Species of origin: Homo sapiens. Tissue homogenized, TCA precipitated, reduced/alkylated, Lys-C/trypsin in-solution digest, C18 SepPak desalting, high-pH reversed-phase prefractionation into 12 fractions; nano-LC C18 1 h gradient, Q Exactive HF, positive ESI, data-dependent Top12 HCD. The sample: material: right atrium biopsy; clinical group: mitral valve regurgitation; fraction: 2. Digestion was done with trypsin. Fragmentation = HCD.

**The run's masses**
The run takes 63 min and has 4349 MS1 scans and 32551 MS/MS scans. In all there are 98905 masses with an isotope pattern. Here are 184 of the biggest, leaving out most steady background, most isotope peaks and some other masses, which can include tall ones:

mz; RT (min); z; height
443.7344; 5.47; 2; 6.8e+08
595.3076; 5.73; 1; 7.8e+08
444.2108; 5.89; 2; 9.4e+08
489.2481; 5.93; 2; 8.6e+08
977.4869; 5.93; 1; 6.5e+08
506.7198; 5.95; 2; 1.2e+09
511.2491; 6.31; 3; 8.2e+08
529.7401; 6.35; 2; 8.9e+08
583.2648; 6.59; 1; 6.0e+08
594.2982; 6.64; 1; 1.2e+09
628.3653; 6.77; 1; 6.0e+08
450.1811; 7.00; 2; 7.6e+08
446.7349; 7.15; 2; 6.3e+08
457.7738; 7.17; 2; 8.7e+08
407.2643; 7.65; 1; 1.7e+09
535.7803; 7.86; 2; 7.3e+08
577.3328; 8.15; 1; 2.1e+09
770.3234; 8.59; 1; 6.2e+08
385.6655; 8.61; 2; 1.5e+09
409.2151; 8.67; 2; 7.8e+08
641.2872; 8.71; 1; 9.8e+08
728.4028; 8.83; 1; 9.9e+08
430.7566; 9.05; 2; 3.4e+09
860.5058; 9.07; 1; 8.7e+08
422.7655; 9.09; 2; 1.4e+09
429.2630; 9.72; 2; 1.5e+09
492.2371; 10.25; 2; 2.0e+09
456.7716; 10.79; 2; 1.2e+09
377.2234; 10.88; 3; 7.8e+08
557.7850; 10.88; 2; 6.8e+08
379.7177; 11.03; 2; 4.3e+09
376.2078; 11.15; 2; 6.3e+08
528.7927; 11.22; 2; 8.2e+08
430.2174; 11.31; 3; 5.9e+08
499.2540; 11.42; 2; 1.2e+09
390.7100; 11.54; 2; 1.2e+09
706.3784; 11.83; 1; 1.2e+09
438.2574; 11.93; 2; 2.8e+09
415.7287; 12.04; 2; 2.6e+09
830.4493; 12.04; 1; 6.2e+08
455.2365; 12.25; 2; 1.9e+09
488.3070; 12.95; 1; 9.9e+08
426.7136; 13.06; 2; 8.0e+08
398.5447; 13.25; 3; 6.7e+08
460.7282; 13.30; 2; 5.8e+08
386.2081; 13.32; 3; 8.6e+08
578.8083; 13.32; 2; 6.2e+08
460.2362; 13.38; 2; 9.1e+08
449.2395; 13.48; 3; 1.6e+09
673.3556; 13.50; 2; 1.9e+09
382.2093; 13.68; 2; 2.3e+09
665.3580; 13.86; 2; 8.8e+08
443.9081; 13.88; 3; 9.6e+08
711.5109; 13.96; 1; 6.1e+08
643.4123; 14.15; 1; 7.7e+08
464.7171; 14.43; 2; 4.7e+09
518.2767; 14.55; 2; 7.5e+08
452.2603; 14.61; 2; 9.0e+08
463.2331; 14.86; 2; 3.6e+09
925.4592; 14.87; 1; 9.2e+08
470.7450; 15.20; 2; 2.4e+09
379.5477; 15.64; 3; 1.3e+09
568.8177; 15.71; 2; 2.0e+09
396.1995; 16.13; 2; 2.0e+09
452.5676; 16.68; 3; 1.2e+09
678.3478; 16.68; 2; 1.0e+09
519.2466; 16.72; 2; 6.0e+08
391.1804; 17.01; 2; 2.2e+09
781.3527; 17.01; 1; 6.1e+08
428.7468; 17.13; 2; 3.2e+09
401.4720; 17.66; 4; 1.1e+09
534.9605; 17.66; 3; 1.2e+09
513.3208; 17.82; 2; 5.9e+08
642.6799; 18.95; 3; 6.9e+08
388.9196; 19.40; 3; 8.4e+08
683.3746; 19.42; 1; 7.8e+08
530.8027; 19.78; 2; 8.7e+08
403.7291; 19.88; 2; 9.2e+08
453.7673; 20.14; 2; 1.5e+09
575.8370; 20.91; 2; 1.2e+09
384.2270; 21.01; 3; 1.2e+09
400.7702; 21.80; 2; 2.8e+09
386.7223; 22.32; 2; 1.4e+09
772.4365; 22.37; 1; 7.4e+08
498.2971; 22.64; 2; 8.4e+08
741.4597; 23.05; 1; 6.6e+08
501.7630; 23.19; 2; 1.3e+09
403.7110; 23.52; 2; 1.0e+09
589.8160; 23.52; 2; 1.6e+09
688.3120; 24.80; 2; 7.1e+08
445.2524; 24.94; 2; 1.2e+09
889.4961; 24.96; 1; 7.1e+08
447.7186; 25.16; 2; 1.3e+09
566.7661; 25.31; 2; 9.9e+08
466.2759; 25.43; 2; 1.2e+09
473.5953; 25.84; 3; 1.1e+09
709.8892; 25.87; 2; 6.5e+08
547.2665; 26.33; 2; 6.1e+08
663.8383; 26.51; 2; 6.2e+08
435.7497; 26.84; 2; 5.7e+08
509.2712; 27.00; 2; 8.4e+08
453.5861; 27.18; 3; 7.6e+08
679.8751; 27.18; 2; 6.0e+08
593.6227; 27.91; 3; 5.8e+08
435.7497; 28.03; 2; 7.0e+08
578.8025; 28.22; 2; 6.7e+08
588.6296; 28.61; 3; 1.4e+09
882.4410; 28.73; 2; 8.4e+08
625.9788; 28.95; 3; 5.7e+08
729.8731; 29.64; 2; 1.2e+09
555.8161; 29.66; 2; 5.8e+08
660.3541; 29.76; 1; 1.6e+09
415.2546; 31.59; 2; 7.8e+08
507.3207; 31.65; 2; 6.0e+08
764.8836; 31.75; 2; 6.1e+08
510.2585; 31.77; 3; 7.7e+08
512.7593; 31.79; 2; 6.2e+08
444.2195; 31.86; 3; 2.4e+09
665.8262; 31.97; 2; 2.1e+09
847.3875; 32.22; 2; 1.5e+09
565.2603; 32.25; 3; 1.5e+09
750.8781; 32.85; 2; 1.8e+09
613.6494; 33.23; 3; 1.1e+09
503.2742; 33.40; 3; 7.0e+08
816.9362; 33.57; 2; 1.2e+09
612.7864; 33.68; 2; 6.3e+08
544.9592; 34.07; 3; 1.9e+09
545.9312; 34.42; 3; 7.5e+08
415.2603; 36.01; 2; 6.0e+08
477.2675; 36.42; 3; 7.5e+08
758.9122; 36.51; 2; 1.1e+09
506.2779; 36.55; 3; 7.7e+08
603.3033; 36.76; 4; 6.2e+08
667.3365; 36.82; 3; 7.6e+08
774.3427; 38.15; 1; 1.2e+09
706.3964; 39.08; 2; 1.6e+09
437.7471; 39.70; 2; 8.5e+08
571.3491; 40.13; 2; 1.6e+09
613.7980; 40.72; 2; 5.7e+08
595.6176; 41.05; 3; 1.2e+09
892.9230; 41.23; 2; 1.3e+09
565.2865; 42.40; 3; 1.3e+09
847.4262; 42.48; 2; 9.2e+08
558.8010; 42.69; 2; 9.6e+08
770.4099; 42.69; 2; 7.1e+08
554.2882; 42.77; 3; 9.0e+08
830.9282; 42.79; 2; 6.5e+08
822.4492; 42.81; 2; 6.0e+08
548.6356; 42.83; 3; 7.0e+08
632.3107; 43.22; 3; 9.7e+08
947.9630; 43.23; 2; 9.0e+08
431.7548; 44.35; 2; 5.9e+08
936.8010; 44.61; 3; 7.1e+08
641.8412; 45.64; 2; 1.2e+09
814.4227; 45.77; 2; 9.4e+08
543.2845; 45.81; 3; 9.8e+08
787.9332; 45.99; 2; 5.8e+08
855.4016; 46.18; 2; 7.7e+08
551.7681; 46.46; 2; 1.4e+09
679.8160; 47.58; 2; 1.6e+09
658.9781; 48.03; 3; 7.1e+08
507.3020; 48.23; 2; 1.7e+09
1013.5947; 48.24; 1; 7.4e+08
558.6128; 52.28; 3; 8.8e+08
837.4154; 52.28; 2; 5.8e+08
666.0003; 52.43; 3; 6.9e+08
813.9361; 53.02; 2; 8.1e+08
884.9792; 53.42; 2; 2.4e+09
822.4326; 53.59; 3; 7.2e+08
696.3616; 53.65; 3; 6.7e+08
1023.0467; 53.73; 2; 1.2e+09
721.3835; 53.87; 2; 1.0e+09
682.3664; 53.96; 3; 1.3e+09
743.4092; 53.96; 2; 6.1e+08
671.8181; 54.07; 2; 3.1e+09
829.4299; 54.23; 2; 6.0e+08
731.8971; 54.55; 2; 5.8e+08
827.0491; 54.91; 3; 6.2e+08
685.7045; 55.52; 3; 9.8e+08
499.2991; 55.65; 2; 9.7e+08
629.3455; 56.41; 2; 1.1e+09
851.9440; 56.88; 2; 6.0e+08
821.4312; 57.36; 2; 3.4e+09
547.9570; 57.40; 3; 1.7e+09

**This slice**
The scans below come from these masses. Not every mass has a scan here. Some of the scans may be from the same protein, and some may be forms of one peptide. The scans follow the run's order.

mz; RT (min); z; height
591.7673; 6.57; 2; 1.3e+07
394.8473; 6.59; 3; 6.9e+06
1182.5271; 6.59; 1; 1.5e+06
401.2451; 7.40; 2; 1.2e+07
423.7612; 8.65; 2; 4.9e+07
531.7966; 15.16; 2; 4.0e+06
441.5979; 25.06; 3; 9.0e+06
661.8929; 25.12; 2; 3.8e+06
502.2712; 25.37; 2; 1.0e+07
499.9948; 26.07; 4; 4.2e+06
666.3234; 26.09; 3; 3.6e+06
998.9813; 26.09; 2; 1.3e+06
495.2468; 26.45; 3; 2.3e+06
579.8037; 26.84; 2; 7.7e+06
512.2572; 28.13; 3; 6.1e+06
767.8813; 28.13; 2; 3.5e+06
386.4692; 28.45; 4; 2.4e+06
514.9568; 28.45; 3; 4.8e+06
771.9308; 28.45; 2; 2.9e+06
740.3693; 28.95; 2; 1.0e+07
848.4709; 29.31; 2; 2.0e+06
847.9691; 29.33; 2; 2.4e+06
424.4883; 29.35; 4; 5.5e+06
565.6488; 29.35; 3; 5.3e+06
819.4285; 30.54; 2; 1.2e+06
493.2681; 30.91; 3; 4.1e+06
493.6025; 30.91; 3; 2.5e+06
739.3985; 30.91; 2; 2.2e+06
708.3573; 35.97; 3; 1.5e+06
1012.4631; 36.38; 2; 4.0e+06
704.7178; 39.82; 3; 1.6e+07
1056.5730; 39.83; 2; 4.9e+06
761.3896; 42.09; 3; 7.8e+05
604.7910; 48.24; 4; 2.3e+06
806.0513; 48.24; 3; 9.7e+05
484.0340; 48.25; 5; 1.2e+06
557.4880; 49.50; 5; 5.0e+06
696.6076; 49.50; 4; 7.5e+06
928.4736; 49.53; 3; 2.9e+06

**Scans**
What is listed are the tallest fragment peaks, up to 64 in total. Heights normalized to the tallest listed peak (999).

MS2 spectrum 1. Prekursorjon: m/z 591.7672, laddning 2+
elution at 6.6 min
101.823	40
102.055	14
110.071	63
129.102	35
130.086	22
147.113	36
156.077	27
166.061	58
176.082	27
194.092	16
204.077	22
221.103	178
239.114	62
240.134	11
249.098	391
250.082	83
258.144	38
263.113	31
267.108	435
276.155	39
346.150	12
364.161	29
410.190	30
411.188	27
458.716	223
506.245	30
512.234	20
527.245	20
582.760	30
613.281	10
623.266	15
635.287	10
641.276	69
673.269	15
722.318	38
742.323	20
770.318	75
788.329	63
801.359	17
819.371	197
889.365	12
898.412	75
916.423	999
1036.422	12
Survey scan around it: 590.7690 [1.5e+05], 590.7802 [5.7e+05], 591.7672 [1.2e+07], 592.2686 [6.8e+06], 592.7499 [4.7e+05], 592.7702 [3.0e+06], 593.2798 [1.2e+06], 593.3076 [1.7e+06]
Peak annotations: 102.055 (a1); 110.071 (imm. H); 129.102 (y1-18); 130.086 (y1-17); 147.113 (y1); 239.114 (a2); 249.098 (b2-18); 258.144 (y2-18); 267.108 (b2); 276.155 (y2); 346.150 (b3-18); 364.161 (b3); 410.190 (y7^2); 411.188 (int(PPSE)); 458.716 (y8^2); 506.245 (y4); 512.234 (int(PPSET)); 527.245 (y9^2); 582.760 (parent-18^2); 635.287 (y5); 641.276 (int(PPSETE)); 673.269 (int(PSETEE)); 722.318 (y6); 801.359 (y7-18); 819.371 (y7); 889.365 (b8-18); 898.412 (y8-18); 916.423 (y8); 1036.422 (b9)
Best candidate: EHPPSETEEK
How sure: 0.99

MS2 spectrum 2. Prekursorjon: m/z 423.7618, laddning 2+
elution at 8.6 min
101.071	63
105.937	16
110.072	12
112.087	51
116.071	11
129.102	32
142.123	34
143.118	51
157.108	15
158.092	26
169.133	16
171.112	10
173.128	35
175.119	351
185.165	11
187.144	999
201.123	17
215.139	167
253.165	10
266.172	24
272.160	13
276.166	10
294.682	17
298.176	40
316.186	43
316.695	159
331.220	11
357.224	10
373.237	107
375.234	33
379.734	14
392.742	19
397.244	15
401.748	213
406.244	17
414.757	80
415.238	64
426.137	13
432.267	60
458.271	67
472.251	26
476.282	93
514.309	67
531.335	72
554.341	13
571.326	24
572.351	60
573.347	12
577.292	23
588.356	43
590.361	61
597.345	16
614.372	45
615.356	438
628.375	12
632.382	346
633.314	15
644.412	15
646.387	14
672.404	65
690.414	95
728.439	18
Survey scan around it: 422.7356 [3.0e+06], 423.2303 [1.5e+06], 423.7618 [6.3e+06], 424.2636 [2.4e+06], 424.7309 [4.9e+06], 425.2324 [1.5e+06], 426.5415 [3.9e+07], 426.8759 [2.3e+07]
Peak annotations: 112.087 (imm. R-17); 157.108 (y1-18); 158.092 (y1-17); 173.128 (int(TV-28)); 175.119 (y1); 187.144 (a2); 201.123 (int(TV)); 215.139 (b2); 266.172 (y4^2); 298.176 (b3-18); 316.186 (b3); 316.695 (y5^2); 331.220 (y2); 357.224 (int(VTR)); 373.237 (y6^2); 397.244 (b4-18); 414.757 (parent-18^2); 415.238 (y3-17); 432.267 (y3); 458.271 (int(TVTR)); 514.309 (y4-17); 531.335 (y4); 614.372 (y5-18); 615.356 (y5-17); 632.382 (y5); 644.412 (a6); 672.404 (b6); 728.439 (y6-17)
Best candidate: TITVTRR
How sure: 0.99

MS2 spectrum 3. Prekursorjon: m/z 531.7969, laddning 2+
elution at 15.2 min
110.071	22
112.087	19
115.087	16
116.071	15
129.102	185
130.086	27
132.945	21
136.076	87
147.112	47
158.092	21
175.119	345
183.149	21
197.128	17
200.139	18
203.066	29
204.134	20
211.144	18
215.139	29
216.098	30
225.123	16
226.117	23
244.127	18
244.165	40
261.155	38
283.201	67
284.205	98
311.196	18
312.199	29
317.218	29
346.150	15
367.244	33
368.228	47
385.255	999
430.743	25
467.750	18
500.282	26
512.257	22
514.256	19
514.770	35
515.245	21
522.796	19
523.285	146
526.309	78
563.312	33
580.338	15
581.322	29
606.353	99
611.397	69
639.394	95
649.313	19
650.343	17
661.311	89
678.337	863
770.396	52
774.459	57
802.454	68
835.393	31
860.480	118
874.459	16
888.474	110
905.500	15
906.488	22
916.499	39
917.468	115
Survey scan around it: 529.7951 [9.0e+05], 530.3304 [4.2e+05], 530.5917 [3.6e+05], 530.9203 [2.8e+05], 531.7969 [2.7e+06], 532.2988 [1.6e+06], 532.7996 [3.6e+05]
Peak annotations: 112.087 (imm. R-17); 158.092 (y1-17); 175.119 (y1); 183.149 (int(PI-28)); 211.144 (int(PI)); 367.244 (y3-18); 368.228 (y3-17); 385.255 (y3); 467.750 (y7^2); 500.282 (y4); 522.796 (parent-18^2); 523.285 (parent-17^2); 563.312 (b4); 650.343 (a5); 661.311 (b5-17); 678.337 (b5); 770.396 (y6-17); 860.480 (a7); 888.474 (b7); 917.468 (y7-17)
Best candidate: KFMRDPIR
How sure: 0.99
Apparently also in the isolation window: RIAANIYNK [z=2] - 147.112 (y1); 261.155 (y2); 526.309 (b5); 639.394 (b6); 802.454 (b7); 916.499 (b8)

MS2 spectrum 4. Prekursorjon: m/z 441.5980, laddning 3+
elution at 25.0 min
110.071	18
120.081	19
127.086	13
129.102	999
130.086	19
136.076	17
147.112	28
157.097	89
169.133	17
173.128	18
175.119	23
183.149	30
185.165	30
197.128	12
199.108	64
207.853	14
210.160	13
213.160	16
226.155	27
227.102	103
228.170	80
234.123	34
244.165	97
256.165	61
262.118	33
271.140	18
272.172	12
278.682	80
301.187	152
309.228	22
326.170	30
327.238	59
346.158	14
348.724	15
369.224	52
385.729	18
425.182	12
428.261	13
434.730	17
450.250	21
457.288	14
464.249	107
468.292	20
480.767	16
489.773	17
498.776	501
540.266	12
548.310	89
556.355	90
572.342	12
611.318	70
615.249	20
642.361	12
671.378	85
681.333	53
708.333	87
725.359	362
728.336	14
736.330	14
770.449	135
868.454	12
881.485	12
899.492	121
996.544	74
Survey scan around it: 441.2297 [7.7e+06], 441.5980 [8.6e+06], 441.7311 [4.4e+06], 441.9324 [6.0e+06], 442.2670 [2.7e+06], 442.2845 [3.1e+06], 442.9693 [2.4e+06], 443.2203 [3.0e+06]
Peak annotations: 129.102 (y1-18); 130.086 (y1-17); 147.112 (y1); 210.160 (b2-18); 226.155 (y2-18); 228.170 (b2); 244.165 (y2); 278.682 (y5^2); 301.187 (y3); 309.228 (b3-18); 326.170 (int(VPE)); 327.238 (b3); 385.729 (y7^2); 450.250 (y8^2); 457.288 (y4); 489.773 (y9-18^2); 498.776 (y9^2); 540.266 (int(PEVDV)); 548.310 (y10^2); 556.355 (y5); 671.378 (y6); 770.449 (y7); 881.485 (y8-18); 899.492 (y8); 996.544 (y9)
Best candidate: VKVPEVDVRGPK
How sure: 0.99
Apparently also in the isolation window: DSAHGFLKVPPR [z=3] - 175.119 (y1); 272.172 (y2); 369.224 (y3); 468.292 (y4); 615.249 (b6); 728.336 (b7)

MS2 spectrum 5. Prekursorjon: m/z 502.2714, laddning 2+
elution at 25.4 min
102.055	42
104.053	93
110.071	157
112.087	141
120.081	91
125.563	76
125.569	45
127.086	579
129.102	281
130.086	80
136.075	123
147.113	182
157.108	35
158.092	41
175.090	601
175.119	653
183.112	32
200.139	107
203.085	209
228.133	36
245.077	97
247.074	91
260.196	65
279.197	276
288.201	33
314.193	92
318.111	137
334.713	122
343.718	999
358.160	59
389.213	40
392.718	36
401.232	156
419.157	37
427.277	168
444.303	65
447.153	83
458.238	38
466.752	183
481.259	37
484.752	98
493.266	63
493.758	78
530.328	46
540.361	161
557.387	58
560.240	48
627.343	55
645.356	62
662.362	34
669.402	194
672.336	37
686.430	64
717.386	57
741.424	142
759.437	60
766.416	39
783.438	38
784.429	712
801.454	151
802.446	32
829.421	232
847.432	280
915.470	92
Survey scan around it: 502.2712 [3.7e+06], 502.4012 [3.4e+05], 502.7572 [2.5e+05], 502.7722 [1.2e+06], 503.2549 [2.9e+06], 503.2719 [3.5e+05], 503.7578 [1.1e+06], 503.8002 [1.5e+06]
Peak annotations: 102.055 (imm. E); 104.053 (imm. M); 112.087 (imm. R-17); 157.108 (y1-18); 158.092 (y1-17); 175.090 (a2); 175.119 (y1); 203.085 (b2); 245.077 (int(DE)); 247.074 (int(MD)); 279.197 (y4^2); 314.193 (y2-17); 318.111 (b3); 334.713 (y5-18^2); 343.718 (y5^2); 358.160 (int(DEL)); 392.718 (y6-17^2); 401.232 (y6^2); 419.157 (a4); 427.277 (y3-17); 444.303 (y3); 447.153 (b4); 458.238 (y7-17^2); 466.752 (y7^2); 493.266 (parent-18^2); 493.758 (parent-17^2); 540.361 (y4-17); 557.387 (y4); 560.240 (b5); 669.402 (y5-17); 686.430 (y5); 784.429 (y6-17); 801.454 (y6); 829.421 (b7); 915.470 (y7-17)
Best candidate: AMDELLRR
How sure: 0.99

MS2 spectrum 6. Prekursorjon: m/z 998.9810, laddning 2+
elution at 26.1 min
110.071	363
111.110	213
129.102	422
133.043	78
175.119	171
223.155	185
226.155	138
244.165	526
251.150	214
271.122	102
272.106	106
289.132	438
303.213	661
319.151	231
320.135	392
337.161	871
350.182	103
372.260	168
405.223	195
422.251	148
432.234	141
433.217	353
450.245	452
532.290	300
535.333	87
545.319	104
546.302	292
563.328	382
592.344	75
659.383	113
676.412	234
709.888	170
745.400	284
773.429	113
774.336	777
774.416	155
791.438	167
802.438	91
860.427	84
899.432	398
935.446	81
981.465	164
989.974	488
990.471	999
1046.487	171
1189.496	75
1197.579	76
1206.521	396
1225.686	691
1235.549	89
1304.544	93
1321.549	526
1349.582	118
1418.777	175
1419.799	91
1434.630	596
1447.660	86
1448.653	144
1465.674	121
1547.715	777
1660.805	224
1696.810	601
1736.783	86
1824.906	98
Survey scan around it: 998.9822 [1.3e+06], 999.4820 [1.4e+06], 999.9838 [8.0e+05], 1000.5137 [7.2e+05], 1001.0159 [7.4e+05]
Peak annotations: 110.071 (imm. H); 129.102 (y1-18); 133.043 (imm. C(cam)); 223.155 (int(HI-28)); 226.155 (y2-18); 244.165 (y2); 251.150 (int(HI)); 289.132 (int(C(cam)K)); 319.151 (b3-18); 320.135 (b3-17); 337.161 (b3); 372.260 (y3); 422.251 (a4); 432.234 (b4-18); 433.217 (b4-17); 450.245 (b4); 532.290 (y4); 535.333 (a5); 545.319 (b5-18); 546.302 (b5-17); 563.328 (b5); 659.383 (b6-17); 676.412 (b6); 745.400 (y6); 773.429 (b7-18); 774.416 (b7-17); 791.438 (b7); 860.427 (y7); 899.432 (y15^2); 989.974 (parent-18^2); 990.471 (parent-17^2); 1046.487 (y9); 1189.496 (y10-17); 1206.521 (y10); 1321.549 (y11); 1349.582 (b12-17); 1434.630 (y12); 1447.660 (b13-18); 1448.653 (b13-17); 1465.674 (b13); 1547.715 (y13); 1660.805 (y14); 1736.783 (b15-17)
Best candidate: QAHILLDC(cam)GEDNVC(cam)KPK
How sure: 0.99

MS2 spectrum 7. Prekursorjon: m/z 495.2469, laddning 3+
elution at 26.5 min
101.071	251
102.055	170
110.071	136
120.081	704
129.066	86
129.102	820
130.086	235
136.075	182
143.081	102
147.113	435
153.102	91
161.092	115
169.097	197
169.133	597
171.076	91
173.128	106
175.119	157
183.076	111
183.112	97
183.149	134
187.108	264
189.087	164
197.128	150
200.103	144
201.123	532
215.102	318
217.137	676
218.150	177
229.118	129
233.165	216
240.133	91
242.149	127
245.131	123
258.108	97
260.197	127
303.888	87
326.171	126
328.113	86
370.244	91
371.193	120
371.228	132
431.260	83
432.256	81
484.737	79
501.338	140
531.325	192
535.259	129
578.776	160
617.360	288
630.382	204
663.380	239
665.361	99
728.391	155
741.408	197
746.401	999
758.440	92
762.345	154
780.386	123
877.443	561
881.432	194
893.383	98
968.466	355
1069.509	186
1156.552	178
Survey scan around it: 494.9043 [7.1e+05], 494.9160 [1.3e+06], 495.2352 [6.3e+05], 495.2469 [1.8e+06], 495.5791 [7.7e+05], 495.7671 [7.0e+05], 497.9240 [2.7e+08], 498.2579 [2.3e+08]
Peak annotations: 102.055 (imm. E); 129.102 (y1-18); 130.086 (y1-17); 147.113 (y1); 187.108 (a2); 201.123 (y2-17); 215.102 (b2); 218.150 (y2); 484.737 (y8^2); 535.259 (y9^2); 578.776 (y10^2); 665.361 (y5); 780.386 (y6); 881.432 (y7); 968.466 (y8); 1069.509 (y9); 1156.552 (y10)
Best candidate: VDLSTSTDW(kyn)KEAK
How sure: 0.90

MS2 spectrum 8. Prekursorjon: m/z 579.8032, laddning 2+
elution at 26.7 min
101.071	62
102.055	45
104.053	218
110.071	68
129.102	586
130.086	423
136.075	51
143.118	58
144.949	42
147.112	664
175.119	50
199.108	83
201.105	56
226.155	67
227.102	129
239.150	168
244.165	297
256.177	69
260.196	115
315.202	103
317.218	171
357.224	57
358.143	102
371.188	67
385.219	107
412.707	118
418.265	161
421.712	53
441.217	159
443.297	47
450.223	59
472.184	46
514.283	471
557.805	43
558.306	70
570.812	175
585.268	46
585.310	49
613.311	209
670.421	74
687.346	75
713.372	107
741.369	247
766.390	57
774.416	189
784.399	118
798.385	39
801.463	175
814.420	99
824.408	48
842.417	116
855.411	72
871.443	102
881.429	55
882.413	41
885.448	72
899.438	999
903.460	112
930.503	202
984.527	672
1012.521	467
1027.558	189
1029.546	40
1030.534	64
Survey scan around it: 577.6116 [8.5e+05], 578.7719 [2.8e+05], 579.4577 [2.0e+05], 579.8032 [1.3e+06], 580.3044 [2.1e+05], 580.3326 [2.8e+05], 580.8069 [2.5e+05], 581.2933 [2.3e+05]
Peak annotations: 102.055 (imm. E); 104.053 (imm. M); 129.102 (y1-18); 130.086 (y1-17); 147.112 (y1); 201.105 (a2); 226.155 (y2-18); 244.165 (y2); 315.202 (y3); 358.143 (b3); 443.297 (y4); 472.184 (int(PEMN)); 514.283 (y9^2); 585.268 (int(PEMNI)); 670.421 (y6); 801.463 (y7); 930.503 (y8); 1027.558 (y9)
Best candidate: MPEMNIKAPK
How sure: 0.99

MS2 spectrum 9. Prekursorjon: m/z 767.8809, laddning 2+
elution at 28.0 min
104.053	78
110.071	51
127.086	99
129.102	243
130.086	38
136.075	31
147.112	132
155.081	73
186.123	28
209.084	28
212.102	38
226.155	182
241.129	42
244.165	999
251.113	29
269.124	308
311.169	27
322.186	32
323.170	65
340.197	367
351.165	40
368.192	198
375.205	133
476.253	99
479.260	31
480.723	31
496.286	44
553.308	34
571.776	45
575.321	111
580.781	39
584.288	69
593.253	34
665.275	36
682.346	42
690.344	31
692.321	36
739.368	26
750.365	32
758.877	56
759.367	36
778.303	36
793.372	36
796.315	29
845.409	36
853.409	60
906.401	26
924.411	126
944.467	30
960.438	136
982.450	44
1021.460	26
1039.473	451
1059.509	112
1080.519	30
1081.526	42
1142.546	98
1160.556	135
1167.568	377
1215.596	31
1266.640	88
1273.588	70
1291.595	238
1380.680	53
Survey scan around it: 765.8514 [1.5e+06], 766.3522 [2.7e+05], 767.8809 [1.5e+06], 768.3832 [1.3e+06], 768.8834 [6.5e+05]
Peak annotations: 104.053 (imm. M); 127.086 (a2); 129.102 (y1-18); 130.086 (y1-17); 136.075 (imm. Y); 147.112 (y1); 155.081 (b2); 186.123 (int(KG)); 212.102 (int(PN)); 226.155 (y2-18); 241.129 (a3); 244.165 (y2); 251.113 (b3-18); 269.124 (b3); 311.169 (int(PNV)); 340.197 (a4); 351.165 (b4-17); 368.192 (b4); 375.205 (y3); 476.253 (y4); 479.260 (b5-17); 480.723 (b9^2); 496.286 (b5); 553.308 (b6); 571.776 (b11-18^2); 575.321 (y5); 580.781 (b11^2); 584.288 (y10^2); 682.346 (b7); 690.344 (y6); 739.368 (y13^2); 758.877 (parent-18^2); 759.367 (parent-17^2); 845.409 (b8); 853.409 (y7); 960.438 (b9); 982.450 (y8); 1021.460 (y9-18); 1039.473 (y9); 1059.509 (b10); 1142.546 (b11-18); 1160.556 (b11); 1167.568 (y10); 1266.640 (y11); 1273.588 (b12-18); 1291.595 (b12); 1380.680 (y12)
Best candidate: GPNVKGEYDVTMPK
How sure: 0.99

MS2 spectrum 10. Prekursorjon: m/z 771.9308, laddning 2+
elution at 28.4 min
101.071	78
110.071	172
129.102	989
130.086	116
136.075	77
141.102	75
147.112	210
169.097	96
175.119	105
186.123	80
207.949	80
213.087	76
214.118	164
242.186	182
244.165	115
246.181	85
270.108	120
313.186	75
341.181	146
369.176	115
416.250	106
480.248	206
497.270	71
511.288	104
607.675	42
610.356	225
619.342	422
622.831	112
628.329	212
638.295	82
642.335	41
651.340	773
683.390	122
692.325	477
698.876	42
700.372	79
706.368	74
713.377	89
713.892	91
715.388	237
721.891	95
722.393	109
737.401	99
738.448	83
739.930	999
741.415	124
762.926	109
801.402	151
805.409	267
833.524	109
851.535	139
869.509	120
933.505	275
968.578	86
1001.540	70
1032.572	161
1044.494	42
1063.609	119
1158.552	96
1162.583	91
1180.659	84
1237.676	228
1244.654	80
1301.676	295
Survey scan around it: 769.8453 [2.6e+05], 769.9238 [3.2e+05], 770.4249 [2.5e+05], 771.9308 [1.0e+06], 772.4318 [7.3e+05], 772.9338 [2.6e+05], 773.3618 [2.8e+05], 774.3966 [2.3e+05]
Peak annotations: 129.102 (y1-18); 130.086 (y1-17); 147.112 (y1); 186.123 (int(KG)); 213.087 (int(PD)); 242.186 (b2); 246.181 (y2); 270.108 (int(GPD)); 369.176 (int(GPDV)); 416.250 (y4-64); 480.248 (y4); 511.288 (b5); 610.356 (b6); 619.342 (y12-64^2); 622.831 (y11^2); 628.329 (y6-64); 642.335 (y12-18^2); 651.340 (y12^2); 683.390 (y13-64^2); 692.325 (y6); 698.876 (b13^2); 715.388 (y13^2); 738.448 (b7); 739.930 (parent-64^2); 741.415 (y7-64); 762.926 (parent-18^2); 805.409 (y7); 833.524 (b8-18); 851.535 (b8); 869.509 (y8-64); 933.505 (y8); 968.578 (y9-64); 1032.572 (y9); 1063.609 (b10); 1180.659 (y11-64); 1237.676 (y12-64); 1244.654 (y11); 1301.676 (y12)
Best candidate: LKGPDVKLPDM(ox)SVK
How sure: 0.99

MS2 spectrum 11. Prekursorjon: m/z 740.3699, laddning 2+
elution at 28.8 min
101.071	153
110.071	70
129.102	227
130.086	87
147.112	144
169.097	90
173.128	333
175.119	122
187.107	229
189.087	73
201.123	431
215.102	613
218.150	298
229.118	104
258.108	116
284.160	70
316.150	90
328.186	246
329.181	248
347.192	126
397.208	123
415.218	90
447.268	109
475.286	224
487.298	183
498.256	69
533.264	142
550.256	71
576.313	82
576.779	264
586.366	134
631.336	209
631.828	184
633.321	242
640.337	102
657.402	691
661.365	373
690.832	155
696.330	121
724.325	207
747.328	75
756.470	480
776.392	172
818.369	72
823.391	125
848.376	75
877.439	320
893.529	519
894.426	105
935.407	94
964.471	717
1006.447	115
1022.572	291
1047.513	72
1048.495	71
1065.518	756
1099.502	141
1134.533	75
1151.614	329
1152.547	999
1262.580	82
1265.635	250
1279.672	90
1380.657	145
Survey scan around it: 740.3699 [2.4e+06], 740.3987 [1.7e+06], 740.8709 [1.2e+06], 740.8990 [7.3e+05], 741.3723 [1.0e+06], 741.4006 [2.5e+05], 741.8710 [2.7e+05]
Relative to scan 7, this peptide measures about 3.99 Da lighter. The peaks in common include scan 7's b2, y1 and y2. Shifted by that mass: scan 7's y5 to 661.365, y6 to 776.392, y7 to 877.439, y8 to 964.471, y9 to 1065.518.
Peak annotations: 129.102 (y1-18); 130.086 (y1-17); 147.112 (y1); 187.107 (a2); 189.087 (int(ST)); 201.123 (y2-17); 215.102 (b2); 218.150 (y2); 229.118 (int(DL)); 316.150 (int(DLS)); 328.186 (b3); 329.181 (y3-18); 347.192 (y3); 397.208 (b4-18); 415.218 (b4); 475.286 (y4); 498.256 (b5-18); 533.264 (y9^2); 576.779 (y10^2); 633.321 (y11^2); 661.365 (y5); 690.832 (y12^2); 776.392 (y6); 877.439 (y7); 964.471 (y8); 1047.513 (y9-18); 1048.495 (y9-17); 1065.518 (y9); 1134.533 (y10-18); 1152.547 (y10); 1262.580 (b11); 1265.635 (y11); 1380.657 (y12)
Best candidate: VDLSTSTDWKEAK
How sure: 0.99
Apparently also in the isolation window: SLQEEHVAVAQLR [z=2] - 175.119 (y1); 487.298 (y4); 586.366 (y5); 657.402 (y6); 724.325 (b6); 756.470 (y7); 823.391 (b7); 893.529 (y8); 894.426 (b8); 1022.572 (y9); 1151.614 (y10); 1279.672 (y11)

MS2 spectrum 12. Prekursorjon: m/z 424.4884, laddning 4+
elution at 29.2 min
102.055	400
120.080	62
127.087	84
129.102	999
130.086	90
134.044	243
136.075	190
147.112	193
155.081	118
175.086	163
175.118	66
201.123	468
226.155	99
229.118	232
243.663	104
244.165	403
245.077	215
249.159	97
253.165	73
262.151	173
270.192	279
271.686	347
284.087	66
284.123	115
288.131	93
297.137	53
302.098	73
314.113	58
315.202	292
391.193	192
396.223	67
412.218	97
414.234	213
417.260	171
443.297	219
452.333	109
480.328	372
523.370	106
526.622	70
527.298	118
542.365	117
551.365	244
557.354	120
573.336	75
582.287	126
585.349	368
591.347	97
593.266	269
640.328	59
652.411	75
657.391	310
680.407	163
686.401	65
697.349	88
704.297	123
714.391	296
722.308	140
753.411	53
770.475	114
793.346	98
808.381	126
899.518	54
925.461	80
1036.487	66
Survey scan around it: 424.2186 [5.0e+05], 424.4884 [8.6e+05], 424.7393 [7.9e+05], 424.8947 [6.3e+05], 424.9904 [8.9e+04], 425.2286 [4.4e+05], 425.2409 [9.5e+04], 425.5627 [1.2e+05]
Peak annotations: 102.055 (imm. E); 129.102 (y1-18); 130.086 (y1-17); 147.112 (y1); 201.123 (a2); 226.155 (y2-18); 229.118 (b2); 244.165 (y2); 271.686 (y5^2); 284.087 (int(EGD-18)); 284.123 (int(GPE)); 302.098 (int(EGD)); 315.202 (y3); 412.218 (int(KGPE)); 414.234 (int(GDLK)); 443.297 (y4); 527.298 (y10^2); 542.365 (y5); 591.347 (y11^2); 657.391 (y6); 770.475 (y7); 899.518 (y8); 925.461 (b9)
Best candidate: VEGDLKGPEIDVKAPK
How sure: 0.99

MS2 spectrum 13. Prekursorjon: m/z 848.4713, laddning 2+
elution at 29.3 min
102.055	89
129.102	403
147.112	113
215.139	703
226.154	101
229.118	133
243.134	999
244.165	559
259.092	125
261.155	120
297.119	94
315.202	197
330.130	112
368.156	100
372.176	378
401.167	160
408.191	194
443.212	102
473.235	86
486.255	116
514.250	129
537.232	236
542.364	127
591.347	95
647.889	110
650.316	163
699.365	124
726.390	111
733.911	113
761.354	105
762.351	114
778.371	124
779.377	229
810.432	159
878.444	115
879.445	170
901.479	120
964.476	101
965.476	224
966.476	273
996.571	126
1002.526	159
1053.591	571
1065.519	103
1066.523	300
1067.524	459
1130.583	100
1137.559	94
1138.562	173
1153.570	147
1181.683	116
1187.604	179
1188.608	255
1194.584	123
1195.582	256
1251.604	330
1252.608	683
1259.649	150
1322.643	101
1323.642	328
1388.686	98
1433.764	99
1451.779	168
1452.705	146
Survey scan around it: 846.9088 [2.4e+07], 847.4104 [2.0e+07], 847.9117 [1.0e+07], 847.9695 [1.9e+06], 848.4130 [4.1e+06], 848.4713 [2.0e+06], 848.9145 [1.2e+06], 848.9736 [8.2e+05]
Peak annotations: 102.055 (imm. E); 129.102 (y1-18); 147.112 (y1); 226.154 (y2-18); 229.118 (b2); 244.165 (y2); 315.202 (y3); 401.167 (b4); 486.255 (a5); 514.250 (b5); 542.364 (y5); 591.347 (y11^2); 647.889 (y12^2); 699.365 (b7); 726.390 (b14^2); 733.911 (y14^2); 996.571 (y9); 1053.591 (y10); 1153.570 (b11); 1181.683 (y11); 1433.764 (b14-18); 1451.779 (b14)
Best candidate: VEGDLKGPEIDVKAPK at M+1
How sure: 0.99

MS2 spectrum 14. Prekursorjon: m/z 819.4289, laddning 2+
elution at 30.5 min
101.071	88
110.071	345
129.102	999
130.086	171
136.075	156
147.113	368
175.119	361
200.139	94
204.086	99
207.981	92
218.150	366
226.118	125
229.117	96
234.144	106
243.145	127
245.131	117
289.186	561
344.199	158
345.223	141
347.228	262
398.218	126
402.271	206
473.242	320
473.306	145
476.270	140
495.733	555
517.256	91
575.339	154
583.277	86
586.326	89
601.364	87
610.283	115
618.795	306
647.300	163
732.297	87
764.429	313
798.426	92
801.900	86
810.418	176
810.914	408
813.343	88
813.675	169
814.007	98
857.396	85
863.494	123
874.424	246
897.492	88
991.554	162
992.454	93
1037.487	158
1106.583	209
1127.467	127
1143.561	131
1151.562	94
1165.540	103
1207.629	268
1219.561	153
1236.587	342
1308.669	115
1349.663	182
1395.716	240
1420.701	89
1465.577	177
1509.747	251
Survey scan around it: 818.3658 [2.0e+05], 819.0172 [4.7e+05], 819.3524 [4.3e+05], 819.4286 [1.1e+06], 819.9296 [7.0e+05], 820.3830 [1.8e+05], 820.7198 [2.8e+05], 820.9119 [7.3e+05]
Peak annotations: 101.071 (imm. Q); 129.102 (y1-18); 130.086 (y1-17); 136.075 (imm. Y); 147.113 (y1); 200.139 (y2-18); 218.150 (y2); 226.118 (b2-17); 243.145 (b2); 289.186 (y3); 402.271 (y4); 473.306 (y5); 583.277 (b10^2); 601.364 (y6); 610.283 (b11-17^2); 618.795 (b11^2); 647.300 (b6); 764.429 (y7); 810.418 (parent-18^2); 810.914 (parent-17^2); 857.396 (b8-17); 863.494 (y8); 874.424 (b8); 991.554 (y9); 1037.487 (b9); 1106.583 (y10); 1165.540 (b10); 1207.629 (y11); 1219.561 (b11-17); 1236.587 (b11); 1308.669 (y12); 1349.663 (b12); 1395.716 (y13); 1420.701 (b13); 1509.747 (y14)
Best candidate: KNSTTDQVYQAIAAK
How sure: 0.99

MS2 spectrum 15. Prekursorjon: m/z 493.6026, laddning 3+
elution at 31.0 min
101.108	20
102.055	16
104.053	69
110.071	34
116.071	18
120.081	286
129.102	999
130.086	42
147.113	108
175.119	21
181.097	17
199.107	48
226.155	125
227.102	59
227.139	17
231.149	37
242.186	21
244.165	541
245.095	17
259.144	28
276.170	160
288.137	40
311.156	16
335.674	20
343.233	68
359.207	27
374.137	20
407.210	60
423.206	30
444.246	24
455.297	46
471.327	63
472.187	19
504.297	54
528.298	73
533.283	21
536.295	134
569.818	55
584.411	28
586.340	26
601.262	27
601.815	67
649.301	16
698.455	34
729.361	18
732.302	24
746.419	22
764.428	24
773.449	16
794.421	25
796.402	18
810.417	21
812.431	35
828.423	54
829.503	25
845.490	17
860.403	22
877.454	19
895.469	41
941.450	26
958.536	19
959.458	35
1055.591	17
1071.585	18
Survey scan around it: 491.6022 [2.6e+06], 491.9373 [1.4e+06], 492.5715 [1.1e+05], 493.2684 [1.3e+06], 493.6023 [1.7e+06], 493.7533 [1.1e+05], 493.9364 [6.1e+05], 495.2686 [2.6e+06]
Peak annotations: 101.108 (imm. K); 102.055 (imm. E); 104.053 (imm. M); 120.081 (imm. F); 129.102 (y1-18); 130.086 (y1-17); 147.113 (y1); 199.107 (int(PE-28)); 226.155 (y2-18); 227.102 (int(PE)); 227.139 (y2-17); 242.186 (int(IK)); 244.165 (y2); 245.095 (int(M(ox)P)); 259.144 (b2-17); 276.170 (b2); 343.233 (y3); 359.207 (b3-64); 374.137 (int(M(ox)PE)); 423.206 (b3); 444.246 (y11^3); 455.297 (int(NIKV)); 471.327 (y4); 472.187 (int(PEMN)); 528.298 (y9^2); 569.818 (y10-64^2); 584.411 (y5); 601.815 (y10^2); 649.301 (b5); 698.455 (y6); 958.536 (y8); 1055.591 (y9)
Best candidate: FKM(ox)PEMNIKVPK at M+1
How sure: 0.60
Close rivals: FKMP(ox)EMNIKVPK at M+1 (prob. 0.20); FKMPEM(ox)NIKVPK at M+1 (prob. 0.15)

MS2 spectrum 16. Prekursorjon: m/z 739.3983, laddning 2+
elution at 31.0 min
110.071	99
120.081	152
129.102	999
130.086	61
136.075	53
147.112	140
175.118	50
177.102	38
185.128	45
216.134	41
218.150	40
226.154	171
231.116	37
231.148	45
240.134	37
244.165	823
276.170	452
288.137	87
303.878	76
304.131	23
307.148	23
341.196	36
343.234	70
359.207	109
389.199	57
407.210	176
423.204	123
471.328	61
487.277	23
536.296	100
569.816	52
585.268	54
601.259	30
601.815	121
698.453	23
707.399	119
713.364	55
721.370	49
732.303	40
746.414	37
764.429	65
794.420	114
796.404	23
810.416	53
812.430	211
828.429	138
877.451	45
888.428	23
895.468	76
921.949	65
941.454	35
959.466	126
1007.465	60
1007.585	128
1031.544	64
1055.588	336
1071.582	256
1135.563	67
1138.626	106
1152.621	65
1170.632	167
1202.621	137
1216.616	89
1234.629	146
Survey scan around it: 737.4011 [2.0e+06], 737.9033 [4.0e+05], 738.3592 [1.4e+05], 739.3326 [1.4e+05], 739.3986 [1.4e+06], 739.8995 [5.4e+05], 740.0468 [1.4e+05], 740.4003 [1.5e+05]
Peak annotations: 120.081 (imm. F); 129.102 (y1-18); 130.086 (y1-17); 147.112 (y1); 226.154 (y2-18); 244.165 (y2); 276.170 (b2); 343.234 (y3); 389.199 (b3-18); 407.210 (b3); 471.328 (y4); 536.296 (y9^2); 569.816 (y10-64^2); 601.815 (y10^2); 698.453 (y6); 707.399 (parent-64^2); 1007.465 (b8); 1007.585 (y9-64); 1071.582 (y9); 1135.563 (b9); 1138.626 (y10-64); 1170.632 (b10-64); 1202.621 (y10); 1216.616 (b10-18); 1234.629 (b10)
Best candidate: FKMPEM(ox)NIKVPK
How sure: 0.99

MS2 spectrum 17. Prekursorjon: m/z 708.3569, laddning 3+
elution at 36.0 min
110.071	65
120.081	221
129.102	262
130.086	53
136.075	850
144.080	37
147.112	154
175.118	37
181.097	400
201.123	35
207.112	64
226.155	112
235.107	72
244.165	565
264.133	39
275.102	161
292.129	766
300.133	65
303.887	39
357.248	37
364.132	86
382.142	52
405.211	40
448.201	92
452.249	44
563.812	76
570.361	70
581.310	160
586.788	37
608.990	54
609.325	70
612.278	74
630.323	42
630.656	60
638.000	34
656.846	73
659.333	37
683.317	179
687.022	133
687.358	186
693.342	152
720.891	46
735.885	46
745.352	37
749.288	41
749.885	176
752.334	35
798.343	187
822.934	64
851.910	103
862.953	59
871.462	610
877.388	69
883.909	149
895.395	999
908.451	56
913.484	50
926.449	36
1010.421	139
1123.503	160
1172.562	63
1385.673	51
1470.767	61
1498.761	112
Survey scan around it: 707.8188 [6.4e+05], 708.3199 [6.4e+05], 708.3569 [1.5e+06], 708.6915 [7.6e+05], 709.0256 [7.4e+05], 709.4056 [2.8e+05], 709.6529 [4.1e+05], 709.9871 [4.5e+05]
Peak annotations: 120.081 (imm. F); 129.102 (y1-18); 130.086 (y1-17); 147.112 (y1); 207.112 (a2); 226.155 (y2-18); 235.107 (b2); 244.165 (y2); 357.248 (y3); 364.132 (b3-18); 382.142 (b3); 563.812 (y10^2); 570.361 (y5); 581.310 (y16^3); 630.323 (y17^3); 630.656 (y17^3+i); 656.846 (y12^2); 659.333 (y18^3); 687.022 (parent-64^3); 687.358 (parent-64^3+i); 720.891 (y13^2); 822.934 (y15^2); 862.953 (y16-17^2); 871.462 (y16^2); 883.909 (b16^2)
Best candidate: FSM(ox)PGFKGEGREVDVNLPK
How sure: 0.99

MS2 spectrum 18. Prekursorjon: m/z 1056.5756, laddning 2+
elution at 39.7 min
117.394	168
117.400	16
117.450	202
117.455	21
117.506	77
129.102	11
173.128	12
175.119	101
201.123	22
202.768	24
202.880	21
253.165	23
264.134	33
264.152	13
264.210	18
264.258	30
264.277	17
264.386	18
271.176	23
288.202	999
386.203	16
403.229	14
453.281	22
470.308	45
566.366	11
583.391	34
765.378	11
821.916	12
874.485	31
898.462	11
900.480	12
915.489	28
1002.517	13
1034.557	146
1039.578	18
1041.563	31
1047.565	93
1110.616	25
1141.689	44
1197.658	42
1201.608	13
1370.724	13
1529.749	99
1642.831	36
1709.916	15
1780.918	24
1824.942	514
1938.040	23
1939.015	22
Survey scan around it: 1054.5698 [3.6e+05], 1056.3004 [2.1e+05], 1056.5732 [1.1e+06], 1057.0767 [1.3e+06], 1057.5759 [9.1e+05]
Peak annotations: 173.128 (a2); 175.119 (y1); 201.123 (b2); 271.176 (y2-17); 288.202 (y2); 386.203 (y3-17); 403.229 (y3); 453.281 (b4-17); 470.308 (b4); 566.366 (b5-17); 583.391 (b5); 765.378 (y17^2); 821.916 (y18^2); 898.462 (y9-17); 915.489 (y9); 1002.517 (y10); 1039.578 (b11); 1047.565 (parent-18^2); 1110.616 (b12); 1197.658 (b13); 1201.608 (y13); 1529.749 (y17); 1642.831 (y18); 1709.916 (b19); 1780.918 (y19-18); 1824.942 (b20); 1938.040 (b21)
Best candidate: TVIRLPSGSGAASPTGSAVDIR
How sure: 0.90

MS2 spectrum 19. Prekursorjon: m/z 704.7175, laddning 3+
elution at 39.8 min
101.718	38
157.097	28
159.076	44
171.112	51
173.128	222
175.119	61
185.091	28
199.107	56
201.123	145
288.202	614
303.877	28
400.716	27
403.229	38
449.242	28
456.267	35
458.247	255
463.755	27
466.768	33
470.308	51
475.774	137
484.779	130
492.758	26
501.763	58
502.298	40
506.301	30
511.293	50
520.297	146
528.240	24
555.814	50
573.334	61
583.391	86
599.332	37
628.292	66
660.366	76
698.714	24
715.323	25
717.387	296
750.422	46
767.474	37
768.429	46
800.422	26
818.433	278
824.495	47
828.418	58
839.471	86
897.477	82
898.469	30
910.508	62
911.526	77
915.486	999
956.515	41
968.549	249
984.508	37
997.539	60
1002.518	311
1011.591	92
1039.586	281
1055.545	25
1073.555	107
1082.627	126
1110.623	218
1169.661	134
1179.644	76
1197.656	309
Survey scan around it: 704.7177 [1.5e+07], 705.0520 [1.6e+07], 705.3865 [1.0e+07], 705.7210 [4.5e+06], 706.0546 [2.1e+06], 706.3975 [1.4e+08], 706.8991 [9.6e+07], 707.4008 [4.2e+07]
The same neutral mass as scan 18, in a different charge state and at about the same time. Recurring here: that scan's b11, b12, b13, y1, y2, y3, y9 and y10.
Peak annotations: 157.097 (int(PS-28)); 159.076 (int(AS)); 171.112 (int(AV)); 173.128 (a2); 175.119 (y1); 185.091 (int(PS)); 199.107 (int(PT)); 201.123 (b2); 288.202 (y2); 400.716 (y8-18^2); 403.229 (y3); 449.242 (y9-18^2); 456.267 (b9^2); 458.247 (y9^2); 470.308 (b4); 475.774 (b10-18^2); 484.779 (b10^2); 492.758 (y10-18^2); 501.763 (y10^2); 502.298 (y4); 511.293 (b11-18^2); 520.297 (b11^2); 555.814 (b12^2); 573.334 (y5); 583.391 (b5); 599.332 (b13^2); 660.366 (y6); 698.714 (parent-18^3); 717.387 (y7); 767.474 (b7); 800.422 (y8-18); 818.433 (y8); 824.495 (b8); 897.477 (y9-18); 911.526 (b9); 915.486 (y9); 956.515 (y20^2); 968.549 (b10); 984.508 (y10-18); 997.539 (y21-17^2); 1002.518 (y10); 1011.591 (a11); 1039.586 (b11); 1055.545 (y11-18); 1073.555 (y11); 1082.627 (a12); 1110.623 (b12); 1169.661 (a13); 1179.644 (b13-18); 1197.656 (b13)
Best candidate: TVIRLPSGSGAASPTGSAVDIR
How sure: 0.99

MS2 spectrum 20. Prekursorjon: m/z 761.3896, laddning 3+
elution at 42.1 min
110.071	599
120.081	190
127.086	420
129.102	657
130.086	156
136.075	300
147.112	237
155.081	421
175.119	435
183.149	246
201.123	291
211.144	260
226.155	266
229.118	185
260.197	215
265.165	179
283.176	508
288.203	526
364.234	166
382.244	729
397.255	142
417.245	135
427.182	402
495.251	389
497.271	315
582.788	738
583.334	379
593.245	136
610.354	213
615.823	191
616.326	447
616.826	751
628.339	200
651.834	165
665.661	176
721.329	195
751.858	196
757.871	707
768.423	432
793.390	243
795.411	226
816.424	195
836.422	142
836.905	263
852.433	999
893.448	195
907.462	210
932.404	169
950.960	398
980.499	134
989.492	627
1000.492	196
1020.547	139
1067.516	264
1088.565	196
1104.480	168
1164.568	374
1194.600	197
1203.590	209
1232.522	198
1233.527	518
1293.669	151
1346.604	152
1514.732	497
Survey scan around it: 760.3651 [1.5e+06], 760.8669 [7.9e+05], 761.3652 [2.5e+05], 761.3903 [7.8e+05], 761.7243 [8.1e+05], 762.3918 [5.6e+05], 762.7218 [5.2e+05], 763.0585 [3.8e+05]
Peak annotations: 110.071 (imm. H); 127.086 (a2); 129.102 (y1-18); 130.086 (y1-17); 147.112 (y1); 155.081 (b2); 201.123 (int(IS)); 226.155 (int(PK)); 229.118 (int(DI)); 260.197 (y2); 265.165 (b3-18); 283.176 (b3); 364.234 (b4-18); 382.244 (b4); 397.255 (y3); 427.182 (int(PDVD)); 495.251 (y8^2); 497.271 (b5); 583.334 (y4); 610.354 (b6); 651.834 (y11^2); 757.871 (y13^2); 768.423 (b8); 793.390 (y14^2); 795.411 (y6); 836.905 (y15^2); 852.433 (y7); 893.448 (y16^2); 950.960 (y17^2); 980.499 (b10); 989.492 (y8); 1000.492 (y18^2); 1088.565 (y9); 1194.600 (b12); 1203.590 (y10); 1293.669 (b13); 1514.732 (y13)
Best candidate: GPKVDISAPDVDVHGPDWHLK
How sure: 0.99

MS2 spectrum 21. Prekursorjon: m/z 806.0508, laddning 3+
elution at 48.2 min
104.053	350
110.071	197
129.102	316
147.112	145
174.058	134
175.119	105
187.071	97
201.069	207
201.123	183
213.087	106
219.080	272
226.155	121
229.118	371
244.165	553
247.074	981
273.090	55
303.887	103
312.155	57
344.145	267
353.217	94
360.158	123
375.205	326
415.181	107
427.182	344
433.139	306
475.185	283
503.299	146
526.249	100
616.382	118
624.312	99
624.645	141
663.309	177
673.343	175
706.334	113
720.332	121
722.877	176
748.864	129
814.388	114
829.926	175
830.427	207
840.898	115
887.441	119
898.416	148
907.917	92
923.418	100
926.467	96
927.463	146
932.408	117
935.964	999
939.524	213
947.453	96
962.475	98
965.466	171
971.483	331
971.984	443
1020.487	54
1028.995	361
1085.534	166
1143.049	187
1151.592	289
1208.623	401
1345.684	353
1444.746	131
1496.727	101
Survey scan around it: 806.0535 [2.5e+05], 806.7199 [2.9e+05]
Peak annotations: 104.053 (imm. M); 110.071 (imm. H); 129.102 (y1-18); 147.112 (y1); 187.071 (int(DA)); 201.123 (int(DI-28)); 213.087 (int(PD)); 219.080 (a2); 226.155 (y2-18); 229.118 (int(DI)); 244.165 (y2); 247.074 (b2); 312.155 (int(PDV)); 344.145 (int(DID)); 360.158 (b3); 375.205 (y3); 415.181 (int(DIDA)); 427.182 (int(PDVD)); 475.185 (b4); 503.299 (y4); 526.249 (int(PDVDV)); 616.382 (y5); 663.309 (int(PDVDVH)); 673.343 (y11^2); 722.877 (y12^2); 829.926 (y14^2); 830.427 (y14^2+i); 887.441 (y15^2); 935.964 (y16^2); 939.524 (y7); 962.475 (y17-18^2); 971.483 (y17^2); 971.984 (y17^2+i); 1020.487 (y18-17^2); 1028.995 (y18^2); 1085.534 (y19^2); 1143.049 (y20^2); 1151.592 (y9); 1208.623 (y10); 1345.684 (y11); 1444.746 (y12)
Best candidate: MDIDAPDVDVHGPDWHLKMPK
How sure: 0.99

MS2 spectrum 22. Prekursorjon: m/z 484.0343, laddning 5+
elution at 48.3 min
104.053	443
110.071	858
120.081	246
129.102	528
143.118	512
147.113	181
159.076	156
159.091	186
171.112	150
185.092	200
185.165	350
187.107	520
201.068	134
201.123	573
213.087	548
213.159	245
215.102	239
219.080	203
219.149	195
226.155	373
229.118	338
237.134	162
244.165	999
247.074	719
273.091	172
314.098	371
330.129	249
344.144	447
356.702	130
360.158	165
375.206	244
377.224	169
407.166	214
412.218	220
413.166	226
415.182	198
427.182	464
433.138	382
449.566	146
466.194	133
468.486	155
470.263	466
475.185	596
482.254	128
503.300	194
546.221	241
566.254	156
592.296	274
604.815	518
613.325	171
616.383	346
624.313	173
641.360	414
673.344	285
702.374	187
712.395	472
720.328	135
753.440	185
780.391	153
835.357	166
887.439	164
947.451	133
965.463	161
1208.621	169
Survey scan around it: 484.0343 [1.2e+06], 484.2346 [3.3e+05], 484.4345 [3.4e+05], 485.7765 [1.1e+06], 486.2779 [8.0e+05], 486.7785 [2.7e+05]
Same neutral mass as scan 21, in a different charge state and at about the same time. Recurring here: that scan's y1, y2, y3, y4, y5, y10, y11^2 and y15^2.
Peak annotations: 104.053 (imm. M); 110.071 (imm. H); 129.102 (y1-18); 147.113 (y1); 159.091 (imm. W); 185.092 (int(PD-28)); 187.107 (int(DV-28)); 201.123 (int(DI-28)); 213.087 (int(PD)); 215.102 (int(DV)); 219.080 (a2); 226.155 (y2-18); 229.118 (int(DI)); 237.134 (int(VH)); 244.165 (y2); 247.074 (b2); 330.129 (int(DVD)); 344.144 (int(DID)); 360.158 (b3); 375.206 (y3); 377.224 (y6^2); 407.166 (int(HGPD)); 415.182 (int(DIDA)); 427.182 (int(PDVD)); 470.263 (y7^2); 475.185 (b4); 482.254 (y12^3); 503.300 (y4); 546.221 (b5); 604.815 (y10^2); 616.383 (y5); 624.313 (y16^3); 673.344 (y11^2); 753.440 (y6); 780.391 (y13^2); 887.439 (y15^2); 1208.621 (y10)
Best candidate: MDIDAPDVDVHGPDWHLKMPK
How sure: 0.99

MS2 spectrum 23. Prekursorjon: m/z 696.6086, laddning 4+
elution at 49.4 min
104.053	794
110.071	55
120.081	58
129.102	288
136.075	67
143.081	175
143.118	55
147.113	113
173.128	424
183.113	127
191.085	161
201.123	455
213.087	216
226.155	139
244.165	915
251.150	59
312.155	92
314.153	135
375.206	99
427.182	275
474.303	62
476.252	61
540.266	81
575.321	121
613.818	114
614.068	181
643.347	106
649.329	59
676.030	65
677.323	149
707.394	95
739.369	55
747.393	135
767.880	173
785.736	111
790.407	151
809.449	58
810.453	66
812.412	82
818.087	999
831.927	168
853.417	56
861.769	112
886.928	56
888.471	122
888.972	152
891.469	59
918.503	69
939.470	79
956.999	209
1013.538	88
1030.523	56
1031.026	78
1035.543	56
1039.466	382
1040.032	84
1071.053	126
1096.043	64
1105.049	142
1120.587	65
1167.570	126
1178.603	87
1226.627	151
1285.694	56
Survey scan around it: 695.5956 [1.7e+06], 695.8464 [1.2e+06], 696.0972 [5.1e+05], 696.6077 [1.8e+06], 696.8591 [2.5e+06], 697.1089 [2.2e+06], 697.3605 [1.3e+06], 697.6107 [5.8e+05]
Against scan 9, this peptide measures about 1248.66 Da heavier. Shared peaks include that scan's y2, y3, y4, y5, y7, y9, y10 and y13^2. Shifted by that mass, divided by the ion's charge: that scan's b9^2 to 1105.049 (b20^2 here).
Peak annotations: 104.053 (imm. M); 110.071 (imm. H); 129.102 (y1-18); 136.075 (imm. Y); 147.113 (y1); 173.128 (a2); 183.113 (b2-18); 201.123 (b2); 213.087 (int(PD)); 226.155 (y2-18); 244.165 (y2); 251.150 (int(LH)); 312.155 (int(PDV)); 314.153 (b3-18); 375.206 (y3); 427.182 (int(PDVD)); 476.252 (y4); 540.266 (int(PDVDL)); 575.321 (y5); 613.818 (y22^4); 614.068 (y22^4+i); 676.030 (y18^3); 677.323 (int(PDVDLH)); 739.369 (y13^2); 747.393 (y20^3); 767.880 (y14^2); 785.736 (y21^3); 818.087 (y22^3); 831.927 (y15^2); 853.417 (y7); 861.769 (y23^3); 888.471 (y16^2); 888.972 (y16^2+i); 956.999 (y17^2); 1013.538 (y18^2); 1039.466 (y9); 1071.053 (y19^2); 1096.043 (b20-18^2); 1105.049 (b20^2); 1120.587 (y20^2); 1167.570 (y10); 1226.627 (y22^2)
Best candidate: ISMPDVDLHLKGPNVKGEYDVTMPK
How sure: 0.99

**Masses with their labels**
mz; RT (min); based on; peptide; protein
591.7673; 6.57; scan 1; EHPPSETEEK; MLYCD
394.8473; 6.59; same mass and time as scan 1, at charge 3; EHPPSETEEK; MLYCD
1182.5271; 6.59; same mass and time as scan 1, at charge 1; EHPPSETEEK; MLYCD
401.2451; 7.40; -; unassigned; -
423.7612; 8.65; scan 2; TITVTRR; AHNAK
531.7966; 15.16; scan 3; KFMRDPIR; EIF4A2 (or a close relative)
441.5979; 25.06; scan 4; VKVPEVDVRGPK; AHNAK
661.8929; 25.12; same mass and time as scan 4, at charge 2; VKVPEVDVRGPK; AHNAK
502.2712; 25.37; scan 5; AMDELLRR; MLYCD
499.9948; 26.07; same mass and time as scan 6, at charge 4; QAHILLDC(cam)GEDNVC(cam)KPK; ITGAV
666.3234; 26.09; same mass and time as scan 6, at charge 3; QAHILLDC(cam)GEDNVC(cam)KPK; ITGAV
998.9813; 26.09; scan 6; QAHILLDC(cam)GEDNVC(cam)KPK; ITGAV
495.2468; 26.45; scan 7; VDLSTSTDW(kyn)KEAK; MACROD1
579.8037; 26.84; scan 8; MPEMNIKAPK; AHNAK
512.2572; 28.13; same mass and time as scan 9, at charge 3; GPNVKGEYDVTMPK; AHNAK
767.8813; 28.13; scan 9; GPNVKGEYDVTMPK; AHNAK
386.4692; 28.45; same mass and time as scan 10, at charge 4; LKGPDVKLPDM(ox)SVK; AHNAK
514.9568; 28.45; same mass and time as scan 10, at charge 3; LKGPDVKLPDM(ox)SVK; AHNAK
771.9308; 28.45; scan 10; LKGPDVKLPDM(ox)SVK; AHNAK
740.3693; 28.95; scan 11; VDLSTSTDWKEAK; MACROD1
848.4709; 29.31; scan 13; VEGDLKGPEIDVKAPK at M+1; AHNAK
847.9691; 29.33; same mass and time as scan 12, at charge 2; VEGDLKGPEIDVKAPK; AHNAK
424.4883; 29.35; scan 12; VEGDLKGPEIDVKAPK; AHNAK
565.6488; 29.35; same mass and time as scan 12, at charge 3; VEGDLKGPEIDVKAPK; AHNAK
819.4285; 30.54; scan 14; KNSTTDQVYQAIAAK; SNX27
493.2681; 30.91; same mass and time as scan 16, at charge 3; FKMPEM(ox)NIKVPK; AHNAK
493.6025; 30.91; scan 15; FKM(ox)PEMNIKVPK at M+1 (site uncertain); AHNAK
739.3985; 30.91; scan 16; FKMPEM(ox)NIKVPK; AHNAK
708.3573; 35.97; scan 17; FSM(ox)PGFKGEGREVDVNLPK; AHNAK
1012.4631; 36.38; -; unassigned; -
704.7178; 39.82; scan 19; TVIRLPSGSGAASPTGSAVDIR; AHNAK
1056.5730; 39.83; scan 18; TVIRLPSGSGAASPTGSAVDIR; AHNAK
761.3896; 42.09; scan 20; GPKVDISAPDVDVHGPDWHLK; AHNAK
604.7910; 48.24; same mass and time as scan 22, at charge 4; MDIDAPDVDVHGPDWHLKMPK; AHNAK
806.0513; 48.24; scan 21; MDIDAPDVDVHGPDWHLKMPK; AHNAK
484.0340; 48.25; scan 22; MDIDAPDVDVHGPDWHLKMPK; AHNAK
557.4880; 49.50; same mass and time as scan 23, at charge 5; ISMPDVDLHLKGPNVKGEYDVTMPK; AHNAK
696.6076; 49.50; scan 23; ISMPDVDLHLKGPNVKGEYDVTMPK; AHNAK
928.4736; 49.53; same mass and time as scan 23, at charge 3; ISMPDVDLHLKGPNVKGEYDVTMPK; AHNAK

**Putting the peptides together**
- Scans 1 and 5: 2 peptides of Malonyl-CoA decarboxylase, mitochondrial (MLYCD, O95822). These scans cover residues 39-46 and 271-280 of its 493 residues.
- Scans 2, 4, 8, 9, 10, 12, 13, 15, 16, 17, 18, 19, 20, 21, 22 and 23: 12 peptides of Neuroblast differentiation-associated protein AHNAK (AHNAK, Q09666). These scans cover residues 150-156, 204-225, 598-609, 680-693, 806-842, 936-945, 1262-1280, 1361-1381, 1604-1619 and 2030-2050 of its 5890 residues.